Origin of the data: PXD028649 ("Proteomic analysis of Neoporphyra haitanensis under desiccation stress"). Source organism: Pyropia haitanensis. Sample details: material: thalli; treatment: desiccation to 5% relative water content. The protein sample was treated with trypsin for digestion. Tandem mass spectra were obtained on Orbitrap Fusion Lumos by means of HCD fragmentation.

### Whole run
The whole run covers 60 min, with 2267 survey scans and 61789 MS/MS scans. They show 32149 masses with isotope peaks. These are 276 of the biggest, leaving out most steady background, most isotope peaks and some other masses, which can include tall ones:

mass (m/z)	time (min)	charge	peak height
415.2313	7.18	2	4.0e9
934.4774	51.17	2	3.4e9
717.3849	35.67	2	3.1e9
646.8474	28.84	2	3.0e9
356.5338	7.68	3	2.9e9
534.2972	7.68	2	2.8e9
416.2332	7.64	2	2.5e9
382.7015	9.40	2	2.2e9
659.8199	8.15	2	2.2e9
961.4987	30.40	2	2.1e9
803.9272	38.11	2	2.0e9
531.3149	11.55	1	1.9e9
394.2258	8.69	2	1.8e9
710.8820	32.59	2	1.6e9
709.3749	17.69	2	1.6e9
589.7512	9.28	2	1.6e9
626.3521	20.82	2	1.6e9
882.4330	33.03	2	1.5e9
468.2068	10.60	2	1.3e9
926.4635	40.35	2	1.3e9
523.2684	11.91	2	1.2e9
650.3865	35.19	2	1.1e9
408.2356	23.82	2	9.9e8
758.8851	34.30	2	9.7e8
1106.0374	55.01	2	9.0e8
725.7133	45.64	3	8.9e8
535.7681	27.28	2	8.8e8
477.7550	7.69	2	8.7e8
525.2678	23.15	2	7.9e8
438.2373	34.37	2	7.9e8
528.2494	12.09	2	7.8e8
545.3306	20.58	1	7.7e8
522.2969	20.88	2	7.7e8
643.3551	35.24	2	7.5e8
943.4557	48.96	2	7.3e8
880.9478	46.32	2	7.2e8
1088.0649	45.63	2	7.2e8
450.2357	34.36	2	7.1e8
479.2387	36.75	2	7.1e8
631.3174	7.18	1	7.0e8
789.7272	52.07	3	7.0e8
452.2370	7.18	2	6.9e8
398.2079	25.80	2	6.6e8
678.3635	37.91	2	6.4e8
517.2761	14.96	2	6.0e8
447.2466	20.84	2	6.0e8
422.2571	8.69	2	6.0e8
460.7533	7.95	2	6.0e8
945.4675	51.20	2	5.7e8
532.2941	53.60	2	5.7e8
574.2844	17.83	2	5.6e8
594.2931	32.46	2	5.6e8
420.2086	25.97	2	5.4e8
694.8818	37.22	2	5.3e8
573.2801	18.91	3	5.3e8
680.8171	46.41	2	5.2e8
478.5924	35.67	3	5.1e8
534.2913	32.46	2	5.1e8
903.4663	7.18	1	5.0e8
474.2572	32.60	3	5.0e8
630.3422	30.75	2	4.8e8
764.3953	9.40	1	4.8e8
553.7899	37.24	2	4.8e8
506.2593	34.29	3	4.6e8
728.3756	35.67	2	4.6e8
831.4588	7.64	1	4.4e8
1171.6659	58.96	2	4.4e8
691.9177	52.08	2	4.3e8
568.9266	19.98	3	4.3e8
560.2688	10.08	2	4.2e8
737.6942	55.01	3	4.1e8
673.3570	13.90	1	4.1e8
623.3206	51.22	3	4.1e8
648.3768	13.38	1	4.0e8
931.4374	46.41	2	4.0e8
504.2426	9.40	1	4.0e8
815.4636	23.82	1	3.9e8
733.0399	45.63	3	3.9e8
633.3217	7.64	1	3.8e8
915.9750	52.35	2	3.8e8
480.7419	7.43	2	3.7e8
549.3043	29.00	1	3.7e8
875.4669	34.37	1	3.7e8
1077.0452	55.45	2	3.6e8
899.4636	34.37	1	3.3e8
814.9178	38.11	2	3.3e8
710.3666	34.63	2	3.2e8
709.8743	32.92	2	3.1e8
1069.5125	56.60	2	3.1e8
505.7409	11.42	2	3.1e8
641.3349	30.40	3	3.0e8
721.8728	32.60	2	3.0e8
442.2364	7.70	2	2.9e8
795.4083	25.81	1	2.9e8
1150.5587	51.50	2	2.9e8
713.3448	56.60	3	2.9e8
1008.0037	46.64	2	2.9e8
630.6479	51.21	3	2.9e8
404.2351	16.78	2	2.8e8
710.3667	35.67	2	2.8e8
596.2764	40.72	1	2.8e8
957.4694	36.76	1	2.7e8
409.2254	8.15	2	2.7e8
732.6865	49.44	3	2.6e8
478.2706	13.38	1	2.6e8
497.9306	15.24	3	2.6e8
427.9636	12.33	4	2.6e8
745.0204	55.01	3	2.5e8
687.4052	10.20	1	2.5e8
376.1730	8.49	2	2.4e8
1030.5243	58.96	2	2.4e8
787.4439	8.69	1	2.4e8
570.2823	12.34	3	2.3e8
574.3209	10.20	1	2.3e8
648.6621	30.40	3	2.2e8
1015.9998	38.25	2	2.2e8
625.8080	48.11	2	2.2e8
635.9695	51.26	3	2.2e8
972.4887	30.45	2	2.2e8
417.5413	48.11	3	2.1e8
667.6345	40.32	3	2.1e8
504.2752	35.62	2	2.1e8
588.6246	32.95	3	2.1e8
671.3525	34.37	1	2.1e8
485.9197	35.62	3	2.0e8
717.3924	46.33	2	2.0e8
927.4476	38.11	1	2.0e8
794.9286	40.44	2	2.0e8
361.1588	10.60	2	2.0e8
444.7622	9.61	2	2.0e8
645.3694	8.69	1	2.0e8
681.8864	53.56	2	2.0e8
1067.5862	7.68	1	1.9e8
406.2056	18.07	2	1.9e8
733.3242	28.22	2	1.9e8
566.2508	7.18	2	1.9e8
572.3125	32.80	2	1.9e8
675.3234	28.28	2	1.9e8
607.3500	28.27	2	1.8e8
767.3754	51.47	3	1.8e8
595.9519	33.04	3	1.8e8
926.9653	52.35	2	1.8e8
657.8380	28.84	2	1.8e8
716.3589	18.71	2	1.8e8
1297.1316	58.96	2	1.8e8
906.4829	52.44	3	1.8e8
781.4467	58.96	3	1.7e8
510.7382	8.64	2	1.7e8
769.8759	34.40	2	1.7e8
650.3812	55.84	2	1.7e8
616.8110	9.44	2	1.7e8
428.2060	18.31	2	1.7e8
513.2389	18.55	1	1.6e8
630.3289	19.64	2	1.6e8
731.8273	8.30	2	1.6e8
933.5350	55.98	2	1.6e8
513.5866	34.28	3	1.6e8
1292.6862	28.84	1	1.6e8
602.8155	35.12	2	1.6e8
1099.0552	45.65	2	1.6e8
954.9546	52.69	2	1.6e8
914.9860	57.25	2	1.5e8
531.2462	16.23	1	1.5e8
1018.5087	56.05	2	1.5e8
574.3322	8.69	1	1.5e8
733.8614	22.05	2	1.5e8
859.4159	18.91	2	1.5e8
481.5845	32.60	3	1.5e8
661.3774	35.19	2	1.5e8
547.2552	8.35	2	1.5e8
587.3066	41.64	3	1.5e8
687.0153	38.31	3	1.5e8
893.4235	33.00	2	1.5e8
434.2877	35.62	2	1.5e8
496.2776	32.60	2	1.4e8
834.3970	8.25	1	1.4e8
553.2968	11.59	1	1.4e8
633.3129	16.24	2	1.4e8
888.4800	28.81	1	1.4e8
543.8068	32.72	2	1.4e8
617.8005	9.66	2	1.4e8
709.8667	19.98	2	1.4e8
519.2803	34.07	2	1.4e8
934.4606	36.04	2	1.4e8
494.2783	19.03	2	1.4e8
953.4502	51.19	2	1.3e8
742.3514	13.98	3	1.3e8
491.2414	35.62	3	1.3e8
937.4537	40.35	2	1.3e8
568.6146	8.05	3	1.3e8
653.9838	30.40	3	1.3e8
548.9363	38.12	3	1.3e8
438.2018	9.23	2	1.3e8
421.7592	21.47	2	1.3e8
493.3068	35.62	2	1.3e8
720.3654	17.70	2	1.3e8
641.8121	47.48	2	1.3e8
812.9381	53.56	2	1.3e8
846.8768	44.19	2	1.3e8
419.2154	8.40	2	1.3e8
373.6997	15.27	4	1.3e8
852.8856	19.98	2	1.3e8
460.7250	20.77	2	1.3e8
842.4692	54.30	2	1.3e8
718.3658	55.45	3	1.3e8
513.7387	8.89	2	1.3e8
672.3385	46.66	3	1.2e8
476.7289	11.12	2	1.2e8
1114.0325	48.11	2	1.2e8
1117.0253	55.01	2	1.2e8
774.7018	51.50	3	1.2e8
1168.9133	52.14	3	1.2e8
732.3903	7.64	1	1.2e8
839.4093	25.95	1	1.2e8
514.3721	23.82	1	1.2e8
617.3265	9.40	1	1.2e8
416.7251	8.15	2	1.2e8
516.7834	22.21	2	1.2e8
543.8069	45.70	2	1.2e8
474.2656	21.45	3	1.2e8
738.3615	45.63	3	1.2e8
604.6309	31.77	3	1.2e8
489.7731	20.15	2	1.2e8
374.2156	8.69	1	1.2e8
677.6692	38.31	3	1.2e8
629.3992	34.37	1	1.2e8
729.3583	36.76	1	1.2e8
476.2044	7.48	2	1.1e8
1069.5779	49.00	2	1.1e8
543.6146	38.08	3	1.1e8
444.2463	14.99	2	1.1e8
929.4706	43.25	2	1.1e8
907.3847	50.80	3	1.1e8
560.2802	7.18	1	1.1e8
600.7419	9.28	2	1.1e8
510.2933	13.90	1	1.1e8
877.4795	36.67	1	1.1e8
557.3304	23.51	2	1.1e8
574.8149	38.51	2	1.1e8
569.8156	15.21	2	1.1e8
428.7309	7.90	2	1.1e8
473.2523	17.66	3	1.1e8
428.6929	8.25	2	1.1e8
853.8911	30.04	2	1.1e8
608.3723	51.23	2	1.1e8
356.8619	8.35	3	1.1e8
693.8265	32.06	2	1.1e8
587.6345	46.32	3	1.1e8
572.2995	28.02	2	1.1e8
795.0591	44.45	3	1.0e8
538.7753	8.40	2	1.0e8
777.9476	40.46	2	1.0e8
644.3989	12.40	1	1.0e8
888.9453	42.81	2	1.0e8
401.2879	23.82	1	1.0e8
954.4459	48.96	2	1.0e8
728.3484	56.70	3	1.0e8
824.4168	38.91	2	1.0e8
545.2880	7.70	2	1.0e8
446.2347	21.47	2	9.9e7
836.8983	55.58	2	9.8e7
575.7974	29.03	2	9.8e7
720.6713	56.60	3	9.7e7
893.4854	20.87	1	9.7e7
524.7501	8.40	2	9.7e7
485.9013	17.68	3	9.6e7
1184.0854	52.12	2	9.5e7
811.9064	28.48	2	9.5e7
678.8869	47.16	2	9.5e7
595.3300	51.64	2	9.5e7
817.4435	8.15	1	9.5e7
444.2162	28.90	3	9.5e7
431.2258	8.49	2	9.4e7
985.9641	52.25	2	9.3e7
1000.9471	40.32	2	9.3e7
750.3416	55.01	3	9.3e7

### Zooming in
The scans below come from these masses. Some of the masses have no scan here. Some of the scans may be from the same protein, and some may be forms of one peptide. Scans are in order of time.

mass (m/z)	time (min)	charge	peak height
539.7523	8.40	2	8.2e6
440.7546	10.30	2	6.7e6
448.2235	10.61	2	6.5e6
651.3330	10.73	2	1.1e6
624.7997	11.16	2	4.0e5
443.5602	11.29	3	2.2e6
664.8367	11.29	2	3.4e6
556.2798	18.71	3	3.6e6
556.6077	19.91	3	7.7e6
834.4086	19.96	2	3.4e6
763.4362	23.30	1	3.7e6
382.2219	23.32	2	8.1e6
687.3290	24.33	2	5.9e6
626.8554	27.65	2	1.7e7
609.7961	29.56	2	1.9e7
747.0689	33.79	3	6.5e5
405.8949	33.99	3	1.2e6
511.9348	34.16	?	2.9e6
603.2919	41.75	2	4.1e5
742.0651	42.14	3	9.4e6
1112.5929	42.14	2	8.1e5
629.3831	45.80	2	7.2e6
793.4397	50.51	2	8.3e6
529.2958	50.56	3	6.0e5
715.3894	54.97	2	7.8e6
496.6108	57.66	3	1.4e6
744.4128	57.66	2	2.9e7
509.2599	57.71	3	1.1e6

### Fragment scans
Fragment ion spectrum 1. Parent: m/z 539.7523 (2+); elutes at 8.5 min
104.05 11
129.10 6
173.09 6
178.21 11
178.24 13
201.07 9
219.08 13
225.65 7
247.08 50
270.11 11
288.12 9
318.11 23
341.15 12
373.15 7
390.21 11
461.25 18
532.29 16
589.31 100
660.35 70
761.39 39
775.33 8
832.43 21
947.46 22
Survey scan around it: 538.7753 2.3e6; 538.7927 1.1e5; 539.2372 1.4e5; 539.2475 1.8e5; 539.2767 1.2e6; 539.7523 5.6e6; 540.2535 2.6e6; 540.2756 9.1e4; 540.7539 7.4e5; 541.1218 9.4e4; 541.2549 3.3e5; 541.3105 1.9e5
Peptide call: MDATAGAAASGR (confident, 99%)
Fragment matches: y(4) 390.21, y(5) 461.25, y(6) 532.29, y(7) 589.31, y(8) 660.35, y(9) 761.39, y(10) 832.43, y(11) 947.46, b(2) 247.08, b(3) 318.11, a(2) 219.08, AT internal 173.09, DAT-H2O internal 270.11, DAT internal 288.12, M immonium 104.05

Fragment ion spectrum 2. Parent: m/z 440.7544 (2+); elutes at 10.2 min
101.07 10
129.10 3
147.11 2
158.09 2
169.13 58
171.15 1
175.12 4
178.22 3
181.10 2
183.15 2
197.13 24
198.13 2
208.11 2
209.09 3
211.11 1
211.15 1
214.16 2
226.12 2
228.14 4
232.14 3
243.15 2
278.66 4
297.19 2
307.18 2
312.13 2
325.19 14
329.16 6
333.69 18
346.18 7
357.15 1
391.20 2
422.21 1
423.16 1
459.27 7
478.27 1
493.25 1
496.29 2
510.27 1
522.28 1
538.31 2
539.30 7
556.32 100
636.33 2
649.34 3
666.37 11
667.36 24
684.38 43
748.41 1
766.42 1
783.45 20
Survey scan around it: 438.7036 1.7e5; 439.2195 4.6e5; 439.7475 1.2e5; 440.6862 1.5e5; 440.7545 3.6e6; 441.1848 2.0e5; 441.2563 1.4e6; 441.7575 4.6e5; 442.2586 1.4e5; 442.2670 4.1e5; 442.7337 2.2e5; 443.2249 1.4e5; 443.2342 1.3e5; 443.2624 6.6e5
Peptide call: PVQPLNGR (confident, 99%)
Fragment matches: y(1) 175.12, y(2) 232.14, y(3) 346.18, y(4) 459.27, y(5) 556.32, y(5)^2 278.66, y(6) 684.38, y(7) 783.45, b(2) 197.13, b(3) 325.19, y(1)-NH3 158.09, y(3)-NH3 329.16, y(5)-NH3 539.30, y(6)-NH3 667.36, y(7)-NH3 766.42, b(3)-H2O 307.18, a(2) 169.13, a(3) 297.19, PL-CO internal 183.15, PL internal 211.15, QP internal 226.12, VQ internal 228.14, Q immonium 101.07, b(2) M+1 198.13

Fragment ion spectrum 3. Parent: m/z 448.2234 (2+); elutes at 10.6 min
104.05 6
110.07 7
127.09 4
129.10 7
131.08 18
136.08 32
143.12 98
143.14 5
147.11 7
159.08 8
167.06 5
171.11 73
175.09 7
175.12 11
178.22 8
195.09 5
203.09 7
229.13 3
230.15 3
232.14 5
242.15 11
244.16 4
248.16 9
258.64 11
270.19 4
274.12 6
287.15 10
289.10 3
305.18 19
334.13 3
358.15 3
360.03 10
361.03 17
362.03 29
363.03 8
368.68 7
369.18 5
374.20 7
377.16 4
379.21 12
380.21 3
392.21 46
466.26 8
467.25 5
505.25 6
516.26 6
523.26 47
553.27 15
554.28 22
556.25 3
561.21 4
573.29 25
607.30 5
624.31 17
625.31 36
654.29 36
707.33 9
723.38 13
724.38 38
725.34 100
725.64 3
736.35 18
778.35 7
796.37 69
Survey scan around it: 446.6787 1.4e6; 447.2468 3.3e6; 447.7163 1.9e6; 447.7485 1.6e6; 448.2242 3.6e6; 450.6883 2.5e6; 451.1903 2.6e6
Peptide call: VAAMM[Oxidation]AGTK (confident, 99%)
Fragment matches: y(1) 147.11, y(2) 248.16, y(3) 305.18, y(5) 523.26, y(6) 654.29, y(7) 725.34, y(8) 796.37, b(2) 171.11, b(3) 242.15, y(1)-H2O 129.10, y(2)-H2O 230.15, y(5)-H2O 505.25, y(7)-H2O 707.33, y(8)-H2O 778.35, a(2) 143.12, GT-CO internal 131.08, GT internal 159.08, AM-CO internal 175.09, AM internal 203.09, AAM internal 274.12, M immonium 104.05

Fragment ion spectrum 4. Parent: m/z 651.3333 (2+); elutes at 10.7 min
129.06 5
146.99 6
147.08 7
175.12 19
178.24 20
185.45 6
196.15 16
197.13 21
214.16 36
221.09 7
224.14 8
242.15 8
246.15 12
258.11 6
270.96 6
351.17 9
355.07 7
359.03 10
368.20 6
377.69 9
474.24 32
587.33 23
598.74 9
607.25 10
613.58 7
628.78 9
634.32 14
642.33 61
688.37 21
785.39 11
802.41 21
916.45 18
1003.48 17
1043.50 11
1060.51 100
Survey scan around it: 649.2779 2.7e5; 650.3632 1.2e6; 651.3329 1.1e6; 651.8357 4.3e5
Peptide call: QLGSNNTLNNAR (confident, 99%)
Fragment matches: y(1) 175.12, y(2) 246.15, y(4) 474.24, y(5) 587.33, y(6) 688.37, y(7) 802.41, y(8) 916.45, y(9) 1003.48, y(10) 1060.51, b(2) 242.15, y(7)-NH3 785.39, b(2)-H2O 224.14, a(2) 214.16, precursor-H2O^2 642.33

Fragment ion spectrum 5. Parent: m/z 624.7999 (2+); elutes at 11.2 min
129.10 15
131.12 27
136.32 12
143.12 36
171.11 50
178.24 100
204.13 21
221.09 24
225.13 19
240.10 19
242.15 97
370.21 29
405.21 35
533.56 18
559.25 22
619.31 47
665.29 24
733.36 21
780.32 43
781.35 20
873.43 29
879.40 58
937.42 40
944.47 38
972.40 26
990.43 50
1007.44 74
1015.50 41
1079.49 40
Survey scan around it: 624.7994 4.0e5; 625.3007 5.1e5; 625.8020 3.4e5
Peptide call: IQQVDMESNGK (confident, 99%)
Fragment matches: y(2) 204.13, y(4) 405.21, y(6) 665.29, y(7) 780.32, y(8) 879.40, y(9) 1007.44, b(2) 242.15, b(3) 370.21, y(1)-H2O 129.10, y(9)-NH3 990.43, y(10)-H2O^2 559.25, b(2)-NH3 225.13

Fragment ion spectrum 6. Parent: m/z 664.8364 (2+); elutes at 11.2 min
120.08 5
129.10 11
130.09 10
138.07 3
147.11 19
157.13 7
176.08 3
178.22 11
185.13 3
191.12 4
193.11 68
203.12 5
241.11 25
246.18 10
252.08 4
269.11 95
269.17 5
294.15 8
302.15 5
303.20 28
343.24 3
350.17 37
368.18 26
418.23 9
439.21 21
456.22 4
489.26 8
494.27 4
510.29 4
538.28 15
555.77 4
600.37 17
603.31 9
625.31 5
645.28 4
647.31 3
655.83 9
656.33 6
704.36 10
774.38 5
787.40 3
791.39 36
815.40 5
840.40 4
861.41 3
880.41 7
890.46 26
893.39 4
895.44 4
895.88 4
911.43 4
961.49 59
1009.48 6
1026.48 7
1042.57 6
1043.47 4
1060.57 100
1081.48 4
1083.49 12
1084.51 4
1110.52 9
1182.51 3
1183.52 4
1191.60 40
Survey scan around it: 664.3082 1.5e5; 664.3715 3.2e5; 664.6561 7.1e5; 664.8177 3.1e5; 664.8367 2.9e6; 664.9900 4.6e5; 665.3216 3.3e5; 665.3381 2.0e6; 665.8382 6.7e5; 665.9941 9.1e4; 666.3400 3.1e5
Peptide call: HMVAVSTNADGVK (confident, 99%)
Fragment matches: y(1) 147.11, y(2) 246.18, y(3) 303.20, y(4) 418.23, y(6) 603.31, y(7) 704.36, y(8) 791.39, y(9) 890.46, y(10) 961.49, y(11) 1060.57, y(12) 1191.60, b(2) 269.11, b(3) 368.18, b(4) 439.21, b(5) 538.28, b(6) 625.31, b(8) 840.40, b(9)^2 456.22, b(10) 1026.48, b(11) 1083.49, y(1)-H2O 129.10, y(1)-NH3 130.09, b(3)-H2O 350.17, a(2) 241.11, a(5) 510.29, precursor-H2O^2 655.83, precursor-NH3^2 656.33

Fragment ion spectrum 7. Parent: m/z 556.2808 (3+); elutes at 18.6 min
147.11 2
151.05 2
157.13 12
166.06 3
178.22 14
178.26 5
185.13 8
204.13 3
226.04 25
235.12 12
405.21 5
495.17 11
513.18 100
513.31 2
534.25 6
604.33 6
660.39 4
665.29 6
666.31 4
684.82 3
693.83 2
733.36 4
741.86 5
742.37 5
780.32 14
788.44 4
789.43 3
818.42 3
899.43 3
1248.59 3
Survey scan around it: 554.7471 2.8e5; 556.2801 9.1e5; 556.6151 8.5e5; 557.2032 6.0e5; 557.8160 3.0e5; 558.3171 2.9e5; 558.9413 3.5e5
Against scan 5, the neutral mass is about 418.24 Da heavier. Recurring here: scan 5's y(2), y(4), y(6) and y(7). Shifted by that mass: scan 5's b(2) to 660.39 (b(6) here), b(3) to 788.44 (b(7) here).
Peptide call: LAPHIQQVDMESNGK (confident, 99%)
Fragment matches: y(1) 147.11, y(2) 204.13, y(4) 405.21, y(5) 534.25, y(6) 665.29, y(7) 780.32, y(11) 1248.59, y(13)^2 741.86, b(2) 185.13, b(6) 660.39, b(7) 788.44, y(12)-NH3^2 684.82, b(12)-H2O^2 666.31, a(2) 157.13, y(13)^2 M+1 742.37

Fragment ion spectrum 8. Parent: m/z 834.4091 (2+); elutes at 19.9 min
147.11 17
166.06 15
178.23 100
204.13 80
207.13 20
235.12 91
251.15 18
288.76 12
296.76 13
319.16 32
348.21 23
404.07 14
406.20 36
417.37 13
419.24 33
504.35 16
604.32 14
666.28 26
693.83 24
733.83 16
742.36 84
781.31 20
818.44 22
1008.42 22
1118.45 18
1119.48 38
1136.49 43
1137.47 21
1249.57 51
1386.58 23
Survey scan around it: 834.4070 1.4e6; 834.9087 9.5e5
Relative to scan 7, this peptide measures about 0.98 Da heavier. The peaks in common include that scan's y(1) and y(2). Shifted by that mass, divided by the ion's charge: that scan's y(4) to 406.20, y(6) to 666.28, y(7) to 781.31, y(11) to 1249.57, y(13)^2 to 742.36.
Peptide call: LAPHIQQVDMESN[Deamidated]GK (confident, 99%)
Fragment matches: y(1) 147.11, y(2) 204.13, y(3) 319.16, y(4) 406.20, y(6) 666.28, y(7) 781.31, y(9) 1008.42, y(10) 1136.49, y(11) 1249.57, y(12)^2 693.83, y(13)^2 742.36, b(4) 419.24, y(10)-NH3 1119.48, y(13)-NH3^2 733.83, PH-CO internal 207.13, PH internal 235.12, PHIQQ internal 604.32

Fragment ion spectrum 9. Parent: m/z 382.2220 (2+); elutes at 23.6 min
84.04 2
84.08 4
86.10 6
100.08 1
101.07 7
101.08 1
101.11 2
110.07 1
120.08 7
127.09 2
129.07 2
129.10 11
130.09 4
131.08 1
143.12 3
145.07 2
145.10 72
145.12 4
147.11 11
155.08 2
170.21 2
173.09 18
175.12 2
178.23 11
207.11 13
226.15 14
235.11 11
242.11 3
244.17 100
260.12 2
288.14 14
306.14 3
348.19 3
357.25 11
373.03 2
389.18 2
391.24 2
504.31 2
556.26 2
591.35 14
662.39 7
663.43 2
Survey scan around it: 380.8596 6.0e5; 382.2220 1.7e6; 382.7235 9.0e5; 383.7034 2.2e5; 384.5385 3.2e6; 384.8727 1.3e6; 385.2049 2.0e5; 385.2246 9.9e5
Peptide call: TASFLPK (confident, 99%)
Fragment matches: y(1) 147.11, y(2) 244.17, y(3) 357.25, y(4) 504.31, y(5) 591.35, y(6) 662.39, b(2) 173.09, b(3) 260.12, y(1)-H2O 129.10, y(1)-NH3 130.09, y(2)-H2O 226.15, b(2)-H2O 155.08, b(3)-H2O 242.11, b(4)-H2O 389.18, a(2) 145.10, SF-CO internal 207.11, SF internal 235.11, ASF-H2O internal 288.14, ASF internal 306.14, K-NH3 immonium 84.08, L/I immonium 86.10, K immonium 101.11, F immonium 120.08

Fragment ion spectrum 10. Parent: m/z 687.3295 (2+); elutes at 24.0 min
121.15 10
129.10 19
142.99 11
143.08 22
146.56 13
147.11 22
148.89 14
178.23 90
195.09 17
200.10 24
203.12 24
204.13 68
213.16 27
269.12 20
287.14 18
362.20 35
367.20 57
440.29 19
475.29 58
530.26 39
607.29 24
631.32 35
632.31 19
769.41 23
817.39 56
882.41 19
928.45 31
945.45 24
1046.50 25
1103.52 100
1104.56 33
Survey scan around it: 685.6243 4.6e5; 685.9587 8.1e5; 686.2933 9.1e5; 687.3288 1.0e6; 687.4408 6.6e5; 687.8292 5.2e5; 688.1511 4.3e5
Peptide call: AAQGTQWTYYGK (confident, 99%)
Fragment matches: y(1) 147.11, y(2) 204.13, y(3) 367.20, y(4) 530.26, y(5) 631.32, y(6) 817.39, y(7) 945.45, y(8) 1046.50, y(9) 1103.52, b(2) 143.08, y(1)-H2O 129.10, y(10)-H2O^2 607.29, AQ internal 200.10, QGT-H2O internal 269.12, QGT internal 287.14

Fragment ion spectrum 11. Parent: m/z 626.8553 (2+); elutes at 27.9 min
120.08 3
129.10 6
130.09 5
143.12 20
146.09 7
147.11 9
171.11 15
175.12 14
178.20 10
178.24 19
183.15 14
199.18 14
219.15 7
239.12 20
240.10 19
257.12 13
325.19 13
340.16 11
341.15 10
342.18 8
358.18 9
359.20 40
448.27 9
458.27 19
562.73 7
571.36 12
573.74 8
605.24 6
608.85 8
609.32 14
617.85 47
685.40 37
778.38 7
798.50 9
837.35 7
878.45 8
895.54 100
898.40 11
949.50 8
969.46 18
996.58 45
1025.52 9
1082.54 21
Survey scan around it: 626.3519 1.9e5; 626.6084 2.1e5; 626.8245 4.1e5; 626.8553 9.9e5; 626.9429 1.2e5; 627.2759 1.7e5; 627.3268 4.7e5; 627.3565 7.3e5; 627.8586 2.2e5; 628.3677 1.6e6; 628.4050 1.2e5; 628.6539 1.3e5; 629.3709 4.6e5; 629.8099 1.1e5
Peptide call: QQTPINIVPSR (confident, 99%)
Fragment matches: y(1) 175.12, y(3) 359.20, y(4) 458.27, y(5) 571.36, y(6) 685.40, y(8) 895.54, y(8)^2 448.27, y(9) 996.58, b(2) 257.12, b(3) 358.18, b(2)-H2O 239.12, b(2)-NH3 240.10, b(3)-H2O 340.16, b(3)-NH3 341.15, precursor-H2O^2 617.85, PIN internal 325.19

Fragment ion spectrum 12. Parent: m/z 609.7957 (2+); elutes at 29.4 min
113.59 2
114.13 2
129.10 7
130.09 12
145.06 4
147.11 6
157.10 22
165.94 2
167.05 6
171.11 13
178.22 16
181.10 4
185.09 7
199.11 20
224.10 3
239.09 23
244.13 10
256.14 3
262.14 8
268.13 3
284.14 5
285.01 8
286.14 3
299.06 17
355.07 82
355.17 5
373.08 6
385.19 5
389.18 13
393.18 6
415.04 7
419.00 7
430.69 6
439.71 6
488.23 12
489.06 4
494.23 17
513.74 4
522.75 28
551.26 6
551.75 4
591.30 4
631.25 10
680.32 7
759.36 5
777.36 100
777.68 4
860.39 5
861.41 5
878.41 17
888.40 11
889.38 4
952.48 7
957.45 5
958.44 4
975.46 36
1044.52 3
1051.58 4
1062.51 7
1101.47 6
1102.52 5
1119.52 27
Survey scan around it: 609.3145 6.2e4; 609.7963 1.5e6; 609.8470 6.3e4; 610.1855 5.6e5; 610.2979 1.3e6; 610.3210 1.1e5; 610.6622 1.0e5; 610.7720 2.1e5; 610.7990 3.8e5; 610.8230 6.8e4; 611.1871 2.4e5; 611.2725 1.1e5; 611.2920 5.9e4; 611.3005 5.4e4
Peptide call: VGSPTPWTMDK (confident, 99%)
Fragment matches: y(1) 147.11, y(2) 262.14, y(3) 393.18, y(4) 494.23, y(5) 680.32, y(6) 777.36, y(6)^2 389.18, y(7) 878.41, y(7)^2 439.71, y(8) 975.46, y(8)^2 488.23, y(9) 1062.51, y(10) 1119.52, b(2) 157.10, b(3) 244.13, b(9) 957.45, y(1)-NH3 130.09, y(6)-H2O 759.36, y(7)-H2O 860.39, y(7)-H2O^2 430.69, y(8)-NH3 958.44, y(9)-H2O^2 522.75, y(10)-H2O^2 551.26, y(10)-NH3^2 551.75, a(2) 129.10, GS internal 145.06, PT-CO internal 171.11, PT-H2O internal 181.10, SP internal 185.09, PT internal 199.11, SPT-H2O internal 268.13, PW internal 284.14, SPT internal 286.14, TPW internal 385.19, PWTMD internal 631.25

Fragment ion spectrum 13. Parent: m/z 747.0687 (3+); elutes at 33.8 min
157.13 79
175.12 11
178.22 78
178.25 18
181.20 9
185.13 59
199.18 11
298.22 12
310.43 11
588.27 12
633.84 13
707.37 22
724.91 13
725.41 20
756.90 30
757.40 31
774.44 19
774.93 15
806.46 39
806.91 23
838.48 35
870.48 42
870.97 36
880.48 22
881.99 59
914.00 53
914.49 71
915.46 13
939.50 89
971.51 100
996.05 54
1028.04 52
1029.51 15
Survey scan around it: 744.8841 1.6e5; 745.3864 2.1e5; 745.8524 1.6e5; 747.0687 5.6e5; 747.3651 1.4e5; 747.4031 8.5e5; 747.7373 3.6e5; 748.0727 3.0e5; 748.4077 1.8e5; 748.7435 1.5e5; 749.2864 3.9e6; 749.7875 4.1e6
Peptide call: ALLDSGAVVM[Oxidation]TERPVQPLNGR (fairly confident, 90%)
Fragment matches: y(1) 175.12, y(11)^2 633.84, y(12)^2 707.37, y(13)^2 756.90, y(16)^2 870.48, y(17)^2 914.00, y(18)^2 971.51, y(19)^2 1028.04, b(2) 185.13, b(3) 298.22, y(13)-CH4SO^2 724.91, y(17)-CH4SO^2 881.99, y(18)-CH4SO^2 939.50, y(19)-CH4SO^2 996.05, a(2) 157.13, y(13)-CH4SO^2 M+1 725.41, y(13)^2 M+1 757.40, y(17)^2 M+1 914.49

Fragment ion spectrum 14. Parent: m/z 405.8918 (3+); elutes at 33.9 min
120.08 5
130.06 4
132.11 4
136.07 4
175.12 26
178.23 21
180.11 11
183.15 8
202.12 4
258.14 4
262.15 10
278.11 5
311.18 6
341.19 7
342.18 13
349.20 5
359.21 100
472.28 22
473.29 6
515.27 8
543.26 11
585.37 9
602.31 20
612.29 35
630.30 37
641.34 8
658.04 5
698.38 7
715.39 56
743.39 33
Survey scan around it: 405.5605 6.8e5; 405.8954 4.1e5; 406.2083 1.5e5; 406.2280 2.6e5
Peptide call: REWASLLPSR selected as M+1 (fairly confident, 90%)
Fragment matches: y(1) 175.12, y(2) 262.15, y(3) 359.21, y(3)^2 180.11, y(4) 472.28, y(5) 585.37, b(4) 543.26, b(5) 630.30, b(6) 743.39, y(3)-H2O 341.19, y(3)-NH3 342.18, b(5)-H2O 612.29, a(4) 515.27, a(5) 602.31, a(6) 715.39

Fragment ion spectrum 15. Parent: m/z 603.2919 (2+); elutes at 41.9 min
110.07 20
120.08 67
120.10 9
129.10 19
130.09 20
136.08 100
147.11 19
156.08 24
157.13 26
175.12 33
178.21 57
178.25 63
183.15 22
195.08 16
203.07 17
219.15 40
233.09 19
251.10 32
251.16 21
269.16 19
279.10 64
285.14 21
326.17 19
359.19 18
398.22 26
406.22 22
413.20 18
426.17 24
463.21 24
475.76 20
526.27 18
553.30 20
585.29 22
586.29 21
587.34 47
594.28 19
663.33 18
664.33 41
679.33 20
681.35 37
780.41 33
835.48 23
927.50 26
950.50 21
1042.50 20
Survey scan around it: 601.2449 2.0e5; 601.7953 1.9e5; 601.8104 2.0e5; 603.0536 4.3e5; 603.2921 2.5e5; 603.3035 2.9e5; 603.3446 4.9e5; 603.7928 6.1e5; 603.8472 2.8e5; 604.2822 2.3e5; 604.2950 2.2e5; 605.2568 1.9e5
Peptide call: YDFVQFHLH (confident, 99%)
Fragment matches: y(1) 156.08, y(2) 269.16, y(3) 406.22, y(5) 681.35, y(6) 780.41, y(8) 1042.50, b(2) 279.10, b(3) 426.17, y(5)-NH3 664.33, a(2) 251.10, precursor-H2O^2 594.28, FHL internal 398.22, QFH internal 413.20, H immonium 110.07, F immonium 120.08, Y immonium 136.08

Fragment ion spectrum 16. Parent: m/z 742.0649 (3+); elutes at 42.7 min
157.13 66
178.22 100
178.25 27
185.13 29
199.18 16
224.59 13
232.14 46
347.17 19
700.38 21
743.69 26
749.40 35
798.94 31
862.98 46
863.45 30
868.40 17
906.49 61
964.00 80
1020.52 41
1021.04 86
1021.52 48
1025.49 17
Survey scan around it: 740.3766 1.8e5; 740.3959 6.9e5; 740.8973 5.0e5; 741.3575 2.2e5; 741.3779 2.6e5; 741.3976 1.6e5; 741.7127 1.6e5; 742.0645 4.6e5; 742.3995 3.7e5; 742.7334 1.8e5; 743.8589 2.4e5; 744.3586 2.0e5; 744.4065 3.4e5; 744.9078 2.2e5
Compared with scan 13, the neutral mass is about 15.01 Da lighter. The peaks in common include that scan's b(2). Moved by the same mass, divided by the ion's charge: that scan's y(13)^2 to 749.40, y(16)^2 to 862.98, y(17)^2 to 906.49, y(18)^2 to 964.00, y(19)^2 to 1020.52.
Peptide call: ALLDSGAVVMTERPVQPLN[Deamidated]GR (fairly confident, 90%)
Fragment matches: y(2) 232.14, y(3) 347.17, y(13)^2 749.40, y(14)^2 798.94, y(16)^2 862.98, y(17)^2 906.49, y(18)^2 964.00, y(19)^2 1020.52, b(2) 185.13, a(2) 157.13

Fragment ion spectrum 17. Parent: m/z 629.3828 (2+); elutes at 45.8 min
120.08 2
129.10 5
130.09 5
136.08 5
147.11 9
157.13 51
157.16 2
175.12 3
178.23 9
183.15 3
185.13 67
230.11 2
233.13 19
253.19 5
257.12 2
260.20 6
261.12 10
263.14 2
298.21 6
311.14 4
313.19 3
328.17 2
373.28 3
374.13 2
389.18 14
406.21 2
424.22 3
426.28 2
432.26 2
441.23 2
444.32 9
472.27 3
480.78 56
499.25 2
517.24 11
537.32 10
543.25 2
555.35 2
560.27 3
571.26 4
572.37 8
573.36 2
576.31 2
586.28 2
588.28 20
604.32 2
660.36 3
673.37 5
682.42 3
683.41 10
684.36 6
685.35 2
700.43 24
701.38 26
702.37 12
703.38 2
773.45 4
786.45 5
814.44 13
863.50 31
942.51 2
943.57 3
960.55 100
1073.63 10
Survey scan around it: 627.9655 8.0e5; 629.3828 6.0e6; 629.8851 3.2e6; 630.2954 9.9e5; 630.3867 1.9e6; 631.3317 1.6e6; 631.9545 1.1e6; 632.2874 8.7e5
Peptide call: ALLPYQQALLK (confident, 99%)
Fragment matches: y(1) 147.11, y(2) 260.20, y(3) 373.28, y(4) 444.32, y(5) 572.37, y(6) 700.43, y(7) 863.50, y(7)^2 432.26, y(8) 960.55, y(8)^2 480.78, y(9) 1073.63, y(9)^2 537.32, b(2) 185.13, b(3) 298.21, b(7) 814.44, y(1)-H2O 129.10, y(1)-NH3 130.09, y(5)-NH3 555.35, y(6)-NH3 683.41, y(8)-NH3^2 472.27, a(2) 157.13, a(7) 786.45, PY-CO internal 233.13, QQ internal 257.12, PY internal 261.12, QAL internal 313.19, PYQ internal 389.18, PYQQ internal 517.24, PYQQA internal 588.28, Y immonium 136.08

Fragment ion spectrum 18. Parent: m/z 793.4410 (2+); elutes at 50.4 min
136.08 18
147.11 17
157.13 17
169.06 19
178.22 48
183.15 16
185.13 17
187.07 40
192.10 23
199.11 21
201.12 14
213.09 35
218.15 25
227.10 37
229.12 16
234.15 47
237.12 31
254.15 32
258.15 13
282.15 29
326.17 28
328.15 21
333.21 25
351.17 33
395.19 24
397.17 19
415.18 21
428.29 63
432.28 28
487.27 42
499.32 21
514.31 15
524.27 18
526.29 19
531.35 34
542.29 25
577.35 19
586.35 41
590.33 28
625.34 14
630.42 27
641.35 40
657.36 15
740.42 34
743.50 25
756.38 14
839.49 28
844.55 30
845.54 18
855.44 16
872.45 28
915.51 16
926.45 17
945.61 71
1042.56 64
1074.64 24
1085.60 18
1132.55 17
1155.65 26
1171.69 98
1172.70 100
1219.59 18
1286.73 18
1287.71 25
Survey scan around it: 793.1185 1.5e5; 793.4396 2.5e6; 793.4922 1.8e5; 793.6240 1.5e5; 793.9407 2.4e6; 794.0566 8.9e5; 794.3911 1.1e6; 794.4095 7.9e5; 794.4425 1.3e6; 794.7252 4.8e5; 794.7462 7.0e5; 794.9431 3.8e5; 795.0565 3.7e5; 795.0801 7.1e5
Peptide call: EGLDPETTLVVVVSK (confident, 99%)
Fragment matches: y(1) 147.11, y(2) 234.15, y(3) 333.21, y(4) 432.28, y(5) 531.35, y(6) 630.42, y(7) 743.50, y(8) 844.55, y(9) 945.61, y(10) 1074.64, y(11) 1171.69, y(11)^2 586.35, y(12) 1286.73, b(2) 187.07, b(4) 415.18, y(11)-H2O^2 577.35, b(2)-H2O 169.06, b(3)-H2O 282.15, b(4)-H2O 397.17, LDP internal 326.17, PET internal 328.15, PETTLV internal 641.35, y(11) M+1 1172.70

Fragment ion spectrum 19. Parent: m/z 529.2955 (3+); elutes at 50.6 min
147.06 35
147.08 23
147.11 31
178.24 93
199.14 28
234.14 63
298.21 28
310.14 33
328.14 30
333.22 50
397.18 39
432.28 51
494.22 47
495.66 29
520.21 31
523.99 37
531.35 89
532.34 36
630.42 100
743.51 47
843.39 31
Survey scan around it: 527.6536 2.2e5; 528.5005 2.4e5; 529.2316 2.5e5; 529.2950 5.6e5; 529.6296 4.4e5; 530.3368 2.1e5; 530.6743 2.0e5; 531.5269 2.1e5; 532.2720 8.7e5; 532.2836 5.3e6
The same neutral mass as scan 18, in a different charge state and at about the same time. Recurring here: scan 18's y(1), y(2), y(3), y(4), y(5), y(6) and y(7).
Peptide call: EGLDPETTLVVVVSK (confident, 99%)
Fragment matches: y(1) 147.11, y(2) 234.14, y(3) 333.22, y(4) 432.28, y(5) 531.35, y(6) 630.42, y(7) 743.51, b(8) 843.39, b(4)-H2O 397.18

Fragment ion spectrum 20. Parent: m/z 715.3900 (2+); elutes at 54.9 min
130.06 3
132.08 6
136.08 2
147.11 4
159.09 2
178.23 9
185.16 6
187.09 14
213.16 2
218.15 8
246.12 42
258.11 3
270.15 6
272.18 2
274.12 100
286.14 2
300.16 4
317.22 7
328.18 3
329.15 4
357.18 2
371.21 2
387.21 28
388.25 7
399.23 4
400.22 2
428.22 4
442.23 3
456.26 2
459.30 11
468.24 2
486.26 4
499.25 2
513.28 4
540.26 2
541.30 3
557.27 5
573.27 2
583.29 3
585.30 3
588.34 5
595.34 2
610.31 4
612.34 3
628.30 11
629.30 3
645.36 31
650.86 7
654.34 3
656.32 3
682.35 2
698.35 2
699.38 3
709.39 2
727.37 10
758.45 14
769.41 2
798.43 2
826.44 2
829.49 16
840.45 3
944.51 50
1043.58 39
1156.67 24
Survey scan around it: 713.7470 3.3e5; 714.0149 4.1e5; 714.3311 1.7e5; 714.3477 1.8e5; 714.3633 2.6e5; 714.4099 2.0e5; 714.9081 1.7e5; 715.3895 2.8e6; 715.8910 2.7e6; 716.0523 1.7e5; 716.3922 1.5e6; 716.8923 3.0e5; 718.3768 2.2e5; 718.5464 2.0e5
Peptide call: SWLVDALGEAAVAK (confident, 99%)
Fragment matches: y(1) 147.11, y(2) 218.15, y(3) 317.22, y(4) 388.25, y(5) 459.30, y(6) 588.34, y(7) 645.36, y(8) 758.45, y(9) 829.49, y(10) 944.51, y(11) 1043.58, y(12) 1156.67, b(2) 274.12, b(3) 387.21, y(8)-NH3^2 371.21, b(5)-H2O 583.29, b(6)-H2O 654.34, a(2) 246.12, LV-CO internal 185.16, LV internal 213.16, VDA internal 286.14, DALG internal 357.18, LVDA internal 399.23, W immonium 159.09

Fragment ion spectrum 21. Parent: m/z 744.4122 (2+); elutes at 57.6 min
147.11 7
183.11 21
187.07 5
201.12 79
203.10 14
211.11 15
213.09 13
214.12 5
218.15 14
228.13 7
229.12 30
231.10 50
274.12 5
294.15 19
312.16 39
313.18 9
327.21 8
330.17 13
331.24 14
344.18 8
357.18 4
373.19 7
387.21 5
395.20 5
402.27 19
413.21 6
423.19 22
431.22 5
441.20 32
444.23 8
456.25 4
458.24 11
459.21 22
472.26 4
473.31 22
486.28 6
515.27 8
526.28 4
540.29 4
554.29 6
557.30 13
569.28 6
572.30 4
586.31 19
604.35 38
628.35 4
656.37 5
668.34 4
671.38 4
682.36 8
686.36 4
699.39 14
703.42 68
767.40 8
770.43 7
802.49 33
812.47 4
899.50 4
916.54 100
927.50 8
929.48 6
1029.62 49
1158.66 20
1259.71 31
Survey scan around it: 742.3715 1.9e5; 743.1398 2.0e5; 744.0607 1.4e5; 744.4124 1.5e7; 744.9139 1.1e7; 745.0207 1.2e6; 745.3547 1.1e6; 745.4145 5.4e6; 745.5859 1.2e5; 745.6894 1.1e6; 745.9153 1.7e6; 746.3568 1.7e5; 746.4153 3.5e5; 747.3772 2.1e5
Peptide call: EVTEINVVMAALAK (confident, 99%)
Fragment matches: y(1) 147.11, y(2) 218.15, y(3) 331.24, y(4) 402.27, y(5) 473.31, y(6) 604.35, y(7) 703.42, y(8) 802.49, y(9) 916.54, y(10) 1029.62, y(11) 1158.66, y(12) 1259.71, b(2) 229.12, b(3) 330.17, b(4) 459.21, b(5) 572.30, y(13)-NH3^2 671.38, b(2)-H2O 211.11, b(3)-H2O 312.16, b(4)-H2O 441.20, b(5)-H2O 554.29, b(7)-H2O 767.40, a(2) 201.12, a(4) 431.22, TE-CO internal 203.10, TE-H2O internal 213.09, NV internal 214.12, IN internal 228.13, TE internal 231.10, MAA internal 274.12, INV internal 327.21, TEI internal 344.18, EIN internal 357.18, VMAA internal 373.19, MAAL internal 387.21, NVVM internal 444.23, EINV internal 456.25

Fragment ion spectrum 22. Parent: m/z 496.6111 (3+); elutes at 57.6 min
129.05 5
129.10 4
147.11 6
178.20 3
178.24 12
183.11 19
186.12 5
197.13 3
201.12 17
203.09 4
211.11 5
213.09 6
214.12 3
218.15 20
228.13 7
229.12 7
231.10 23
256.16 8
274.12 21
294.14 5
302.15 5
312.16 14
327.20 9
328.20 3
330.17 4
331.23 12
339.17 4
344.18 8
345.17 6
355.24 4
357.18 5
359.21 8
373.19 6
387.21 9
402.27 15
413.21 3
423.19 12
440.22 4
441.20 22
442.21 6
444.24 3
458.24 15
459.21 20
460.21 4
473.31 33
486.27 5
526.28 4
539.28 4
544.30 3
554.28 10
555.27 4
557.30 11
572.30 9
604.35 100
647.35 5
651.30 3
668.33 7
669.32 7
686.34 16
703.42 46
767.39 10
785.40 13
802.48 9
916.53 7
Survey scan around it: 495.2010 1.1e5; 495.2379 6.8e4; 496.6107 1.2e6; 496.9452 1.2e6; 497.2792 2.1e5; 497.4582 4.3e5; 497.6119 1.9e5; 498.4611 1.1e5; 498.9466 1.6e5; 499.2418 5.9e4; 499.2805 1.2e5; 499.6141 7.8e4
Same neutral mass as scan 21, at another charge and at about the same time. The peaks in common include scan 21's y(2), y(3), y(4), y(5), y(6), y(7), y(8) and y(9).
Peptide call: EVTEINVVMAALAK (confident, 99%)
Fragment matches: y(1) 147.11, y(2) 218.15, y(3) 331.23, y(4) 402.27, y(5) 473.31, y(6) 604.35, y(7) 703.42, y(8) 802.48, y(9) 916.53, b(2) 229.12, b(3) 330.17, b(4) 459.21, b(5) 572.30, b(6) 686.34, b(7) 785.40, y(1)-H2O 129.10, b(2)-H2O 211.11, b(3)-H2O 312.16, b(4)-H2O 441.20, b(5)-H2O 554.28, b(6)-H2O 668.33, b(6)-NH3 669.32, b(7)-H2O 767.39, a(2) 201.12, a(5) 544.30, NV-CO internal 186.12, TE-H2O internal 213.09, NV internal 214.12, IN internal 228.13, TE internal 231.10, AAL internal 256.16, MAA internal 274.12, VMA internal 302.15, INV internal 327.20, EIN-H2O internal 339.17, TEI internal 344.18, EIN internal 357.18, VMAA internal 373.19, MAAL internal 387.21

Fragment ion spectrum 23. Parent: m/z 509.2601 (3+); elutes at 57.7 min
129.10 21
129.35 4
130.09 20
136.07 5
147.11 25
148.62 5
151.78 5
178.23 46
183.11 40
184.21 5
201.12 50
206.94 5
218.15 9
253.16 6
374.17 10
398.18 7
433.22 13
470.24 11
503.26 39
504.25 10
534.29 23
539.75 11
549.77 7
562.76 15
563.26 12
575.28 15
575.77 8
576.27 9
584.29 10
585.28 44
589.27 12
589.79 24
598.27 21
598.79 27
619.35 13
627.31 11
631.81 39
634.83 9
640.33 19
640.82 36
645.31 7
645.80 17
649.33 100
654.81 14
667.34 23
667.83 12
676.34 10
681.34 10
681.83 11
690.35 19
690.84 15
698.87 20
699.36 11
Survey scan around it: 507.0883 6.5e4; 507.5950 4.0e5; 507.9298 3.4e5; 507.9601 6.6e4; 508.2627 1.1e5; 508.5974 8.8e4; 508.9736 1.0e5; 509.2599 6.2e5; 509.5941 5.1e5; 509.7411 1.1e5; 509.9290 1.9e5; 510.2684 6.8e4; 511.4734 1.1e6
Peptide call: no reliable match

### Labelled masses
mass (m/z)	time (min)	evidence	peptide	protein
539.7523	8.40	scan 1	MDATAGAAASGR	Uncharacterized protein (A0ACC3BY12)
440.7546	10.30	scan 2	PVQPLNGR	carbonic anhydrase (A0A075WWF4)
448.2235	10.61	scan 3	VAAMM[Oxidation]AGTK	Uncharacterized protein (A0ACC3BY12)
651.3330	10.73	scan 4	QLGSNNTLNNAR	rps5
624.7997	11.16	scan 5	IQQVDMESNGK	Uncharacterized protein (A0ACC3BY12)
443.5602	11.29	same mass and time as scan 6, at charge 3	HMVAVSTNADGVK	Uncharacterized protein (A0ACC3BY12)
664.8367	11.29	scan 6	HMVAVSTNADGVK	Uncharacterized protein (A0ACC3BY12)
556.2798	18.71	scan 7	LAPHIQQVDMESNGK	Uncharacterized protein (A0ACC3BY12)
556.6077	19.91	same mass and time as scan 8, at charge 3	LAPHIQQVDMESN[Deamidated]GK	Uncharacterized protein (A0ACC3BY12)
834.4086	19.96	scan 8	LAPHIQQVDMESN[Deamidated]GK	Uncharacterized protein (A0ACC3BY12)
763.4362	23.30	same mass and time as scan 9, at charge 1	TASFLPK	carbonic anhydrase (A0A075WWF4)
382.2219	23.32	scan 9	TASFLPK	carbonic anhydrase (A0A075WWF4)
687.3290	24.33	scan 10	AAQGTQWTYYGK	carbonic anhydrase (A0A075WWF4)
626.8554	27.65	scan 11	QQTPINIVPSR	carbonic anhydrase (A0A075WWF4)
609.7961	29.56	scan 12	VGSPTPWTMDK	Uncharacterized protein (A0ACC3BSY8)
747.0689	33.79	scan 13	ALLDSGAVVM[Oxidation]TERPVQPLNGR	carbonic anhydrase (A0A075WWF4)
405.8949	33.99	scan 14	REWASLLPSR selected as M+1	carbonic anhydrase (A0A075WWF4)
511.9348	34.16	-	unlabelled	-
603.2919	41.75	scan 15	YDFVQFHLH	carbonic anhydrase (A0A075WWF4)
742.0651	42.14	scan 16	ALLDSGAVVMTERPVQPLN[Deamidated]GR	carbonic anhydrase (A0A075WWF4)
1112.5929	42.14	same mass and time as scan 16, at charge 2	ALLDSGAVVMTERPVQPLN[Deamidated]GR	carbonic anhydrase (A0A075WWF4)
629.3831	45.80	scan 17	ALLPYQQALLK	Uncharacterized protein (A0ACC3BY12)
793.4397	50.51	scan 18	EGLDPETTLVVVVSK	Uncharacterized protein (A0ACC3BY12)
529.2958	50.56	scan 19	EGLDPETTLVVVVSK	Uncharacterized protein (A0ACC3BY12)
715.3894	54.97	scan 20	SWLVDALGEAAVAK	Uncharacterized protein (A0ACC3BY12)
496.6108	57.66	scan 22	EVTEINVVMAALAK	Uncharacterized protein (A0ACC3BSY8)
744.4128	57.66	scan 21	EVTEINVVMAALAK	Uncharacterized protein (A0ACC3BSY8)
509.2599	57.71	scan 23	unlabelled	-

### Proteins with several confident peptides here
- Scans 1, 3, 5, 6, 7, 8, 17, 18, 19 and 20: 8 peptides of Uncharacterized protein (I4F81_005154, A0ACC3BY12, Pyropia yezoensis). These scans cover residues 84-92, 176-187, 205-219, 235-261 and 345-370 of its 559 residues.
- Scans 2, 9, 10, 11, 13, 14, 15 and 16: 7 peptides of carbonic anhydrase (A0A075WWF4, Pyropia haitanensis). These scans cover residues 31-42, 63-73, 88-94, 120-128, 198-207 and 248-268 of its 275 residues.
- Scans 12, 21 and 22: 2 peptides of Uncharacterized protein (I4F81_003210, A0ACC3BSY8, Pyropia yezoensis). These scans cover residues 88-101 and 132-142 of its 151 residues.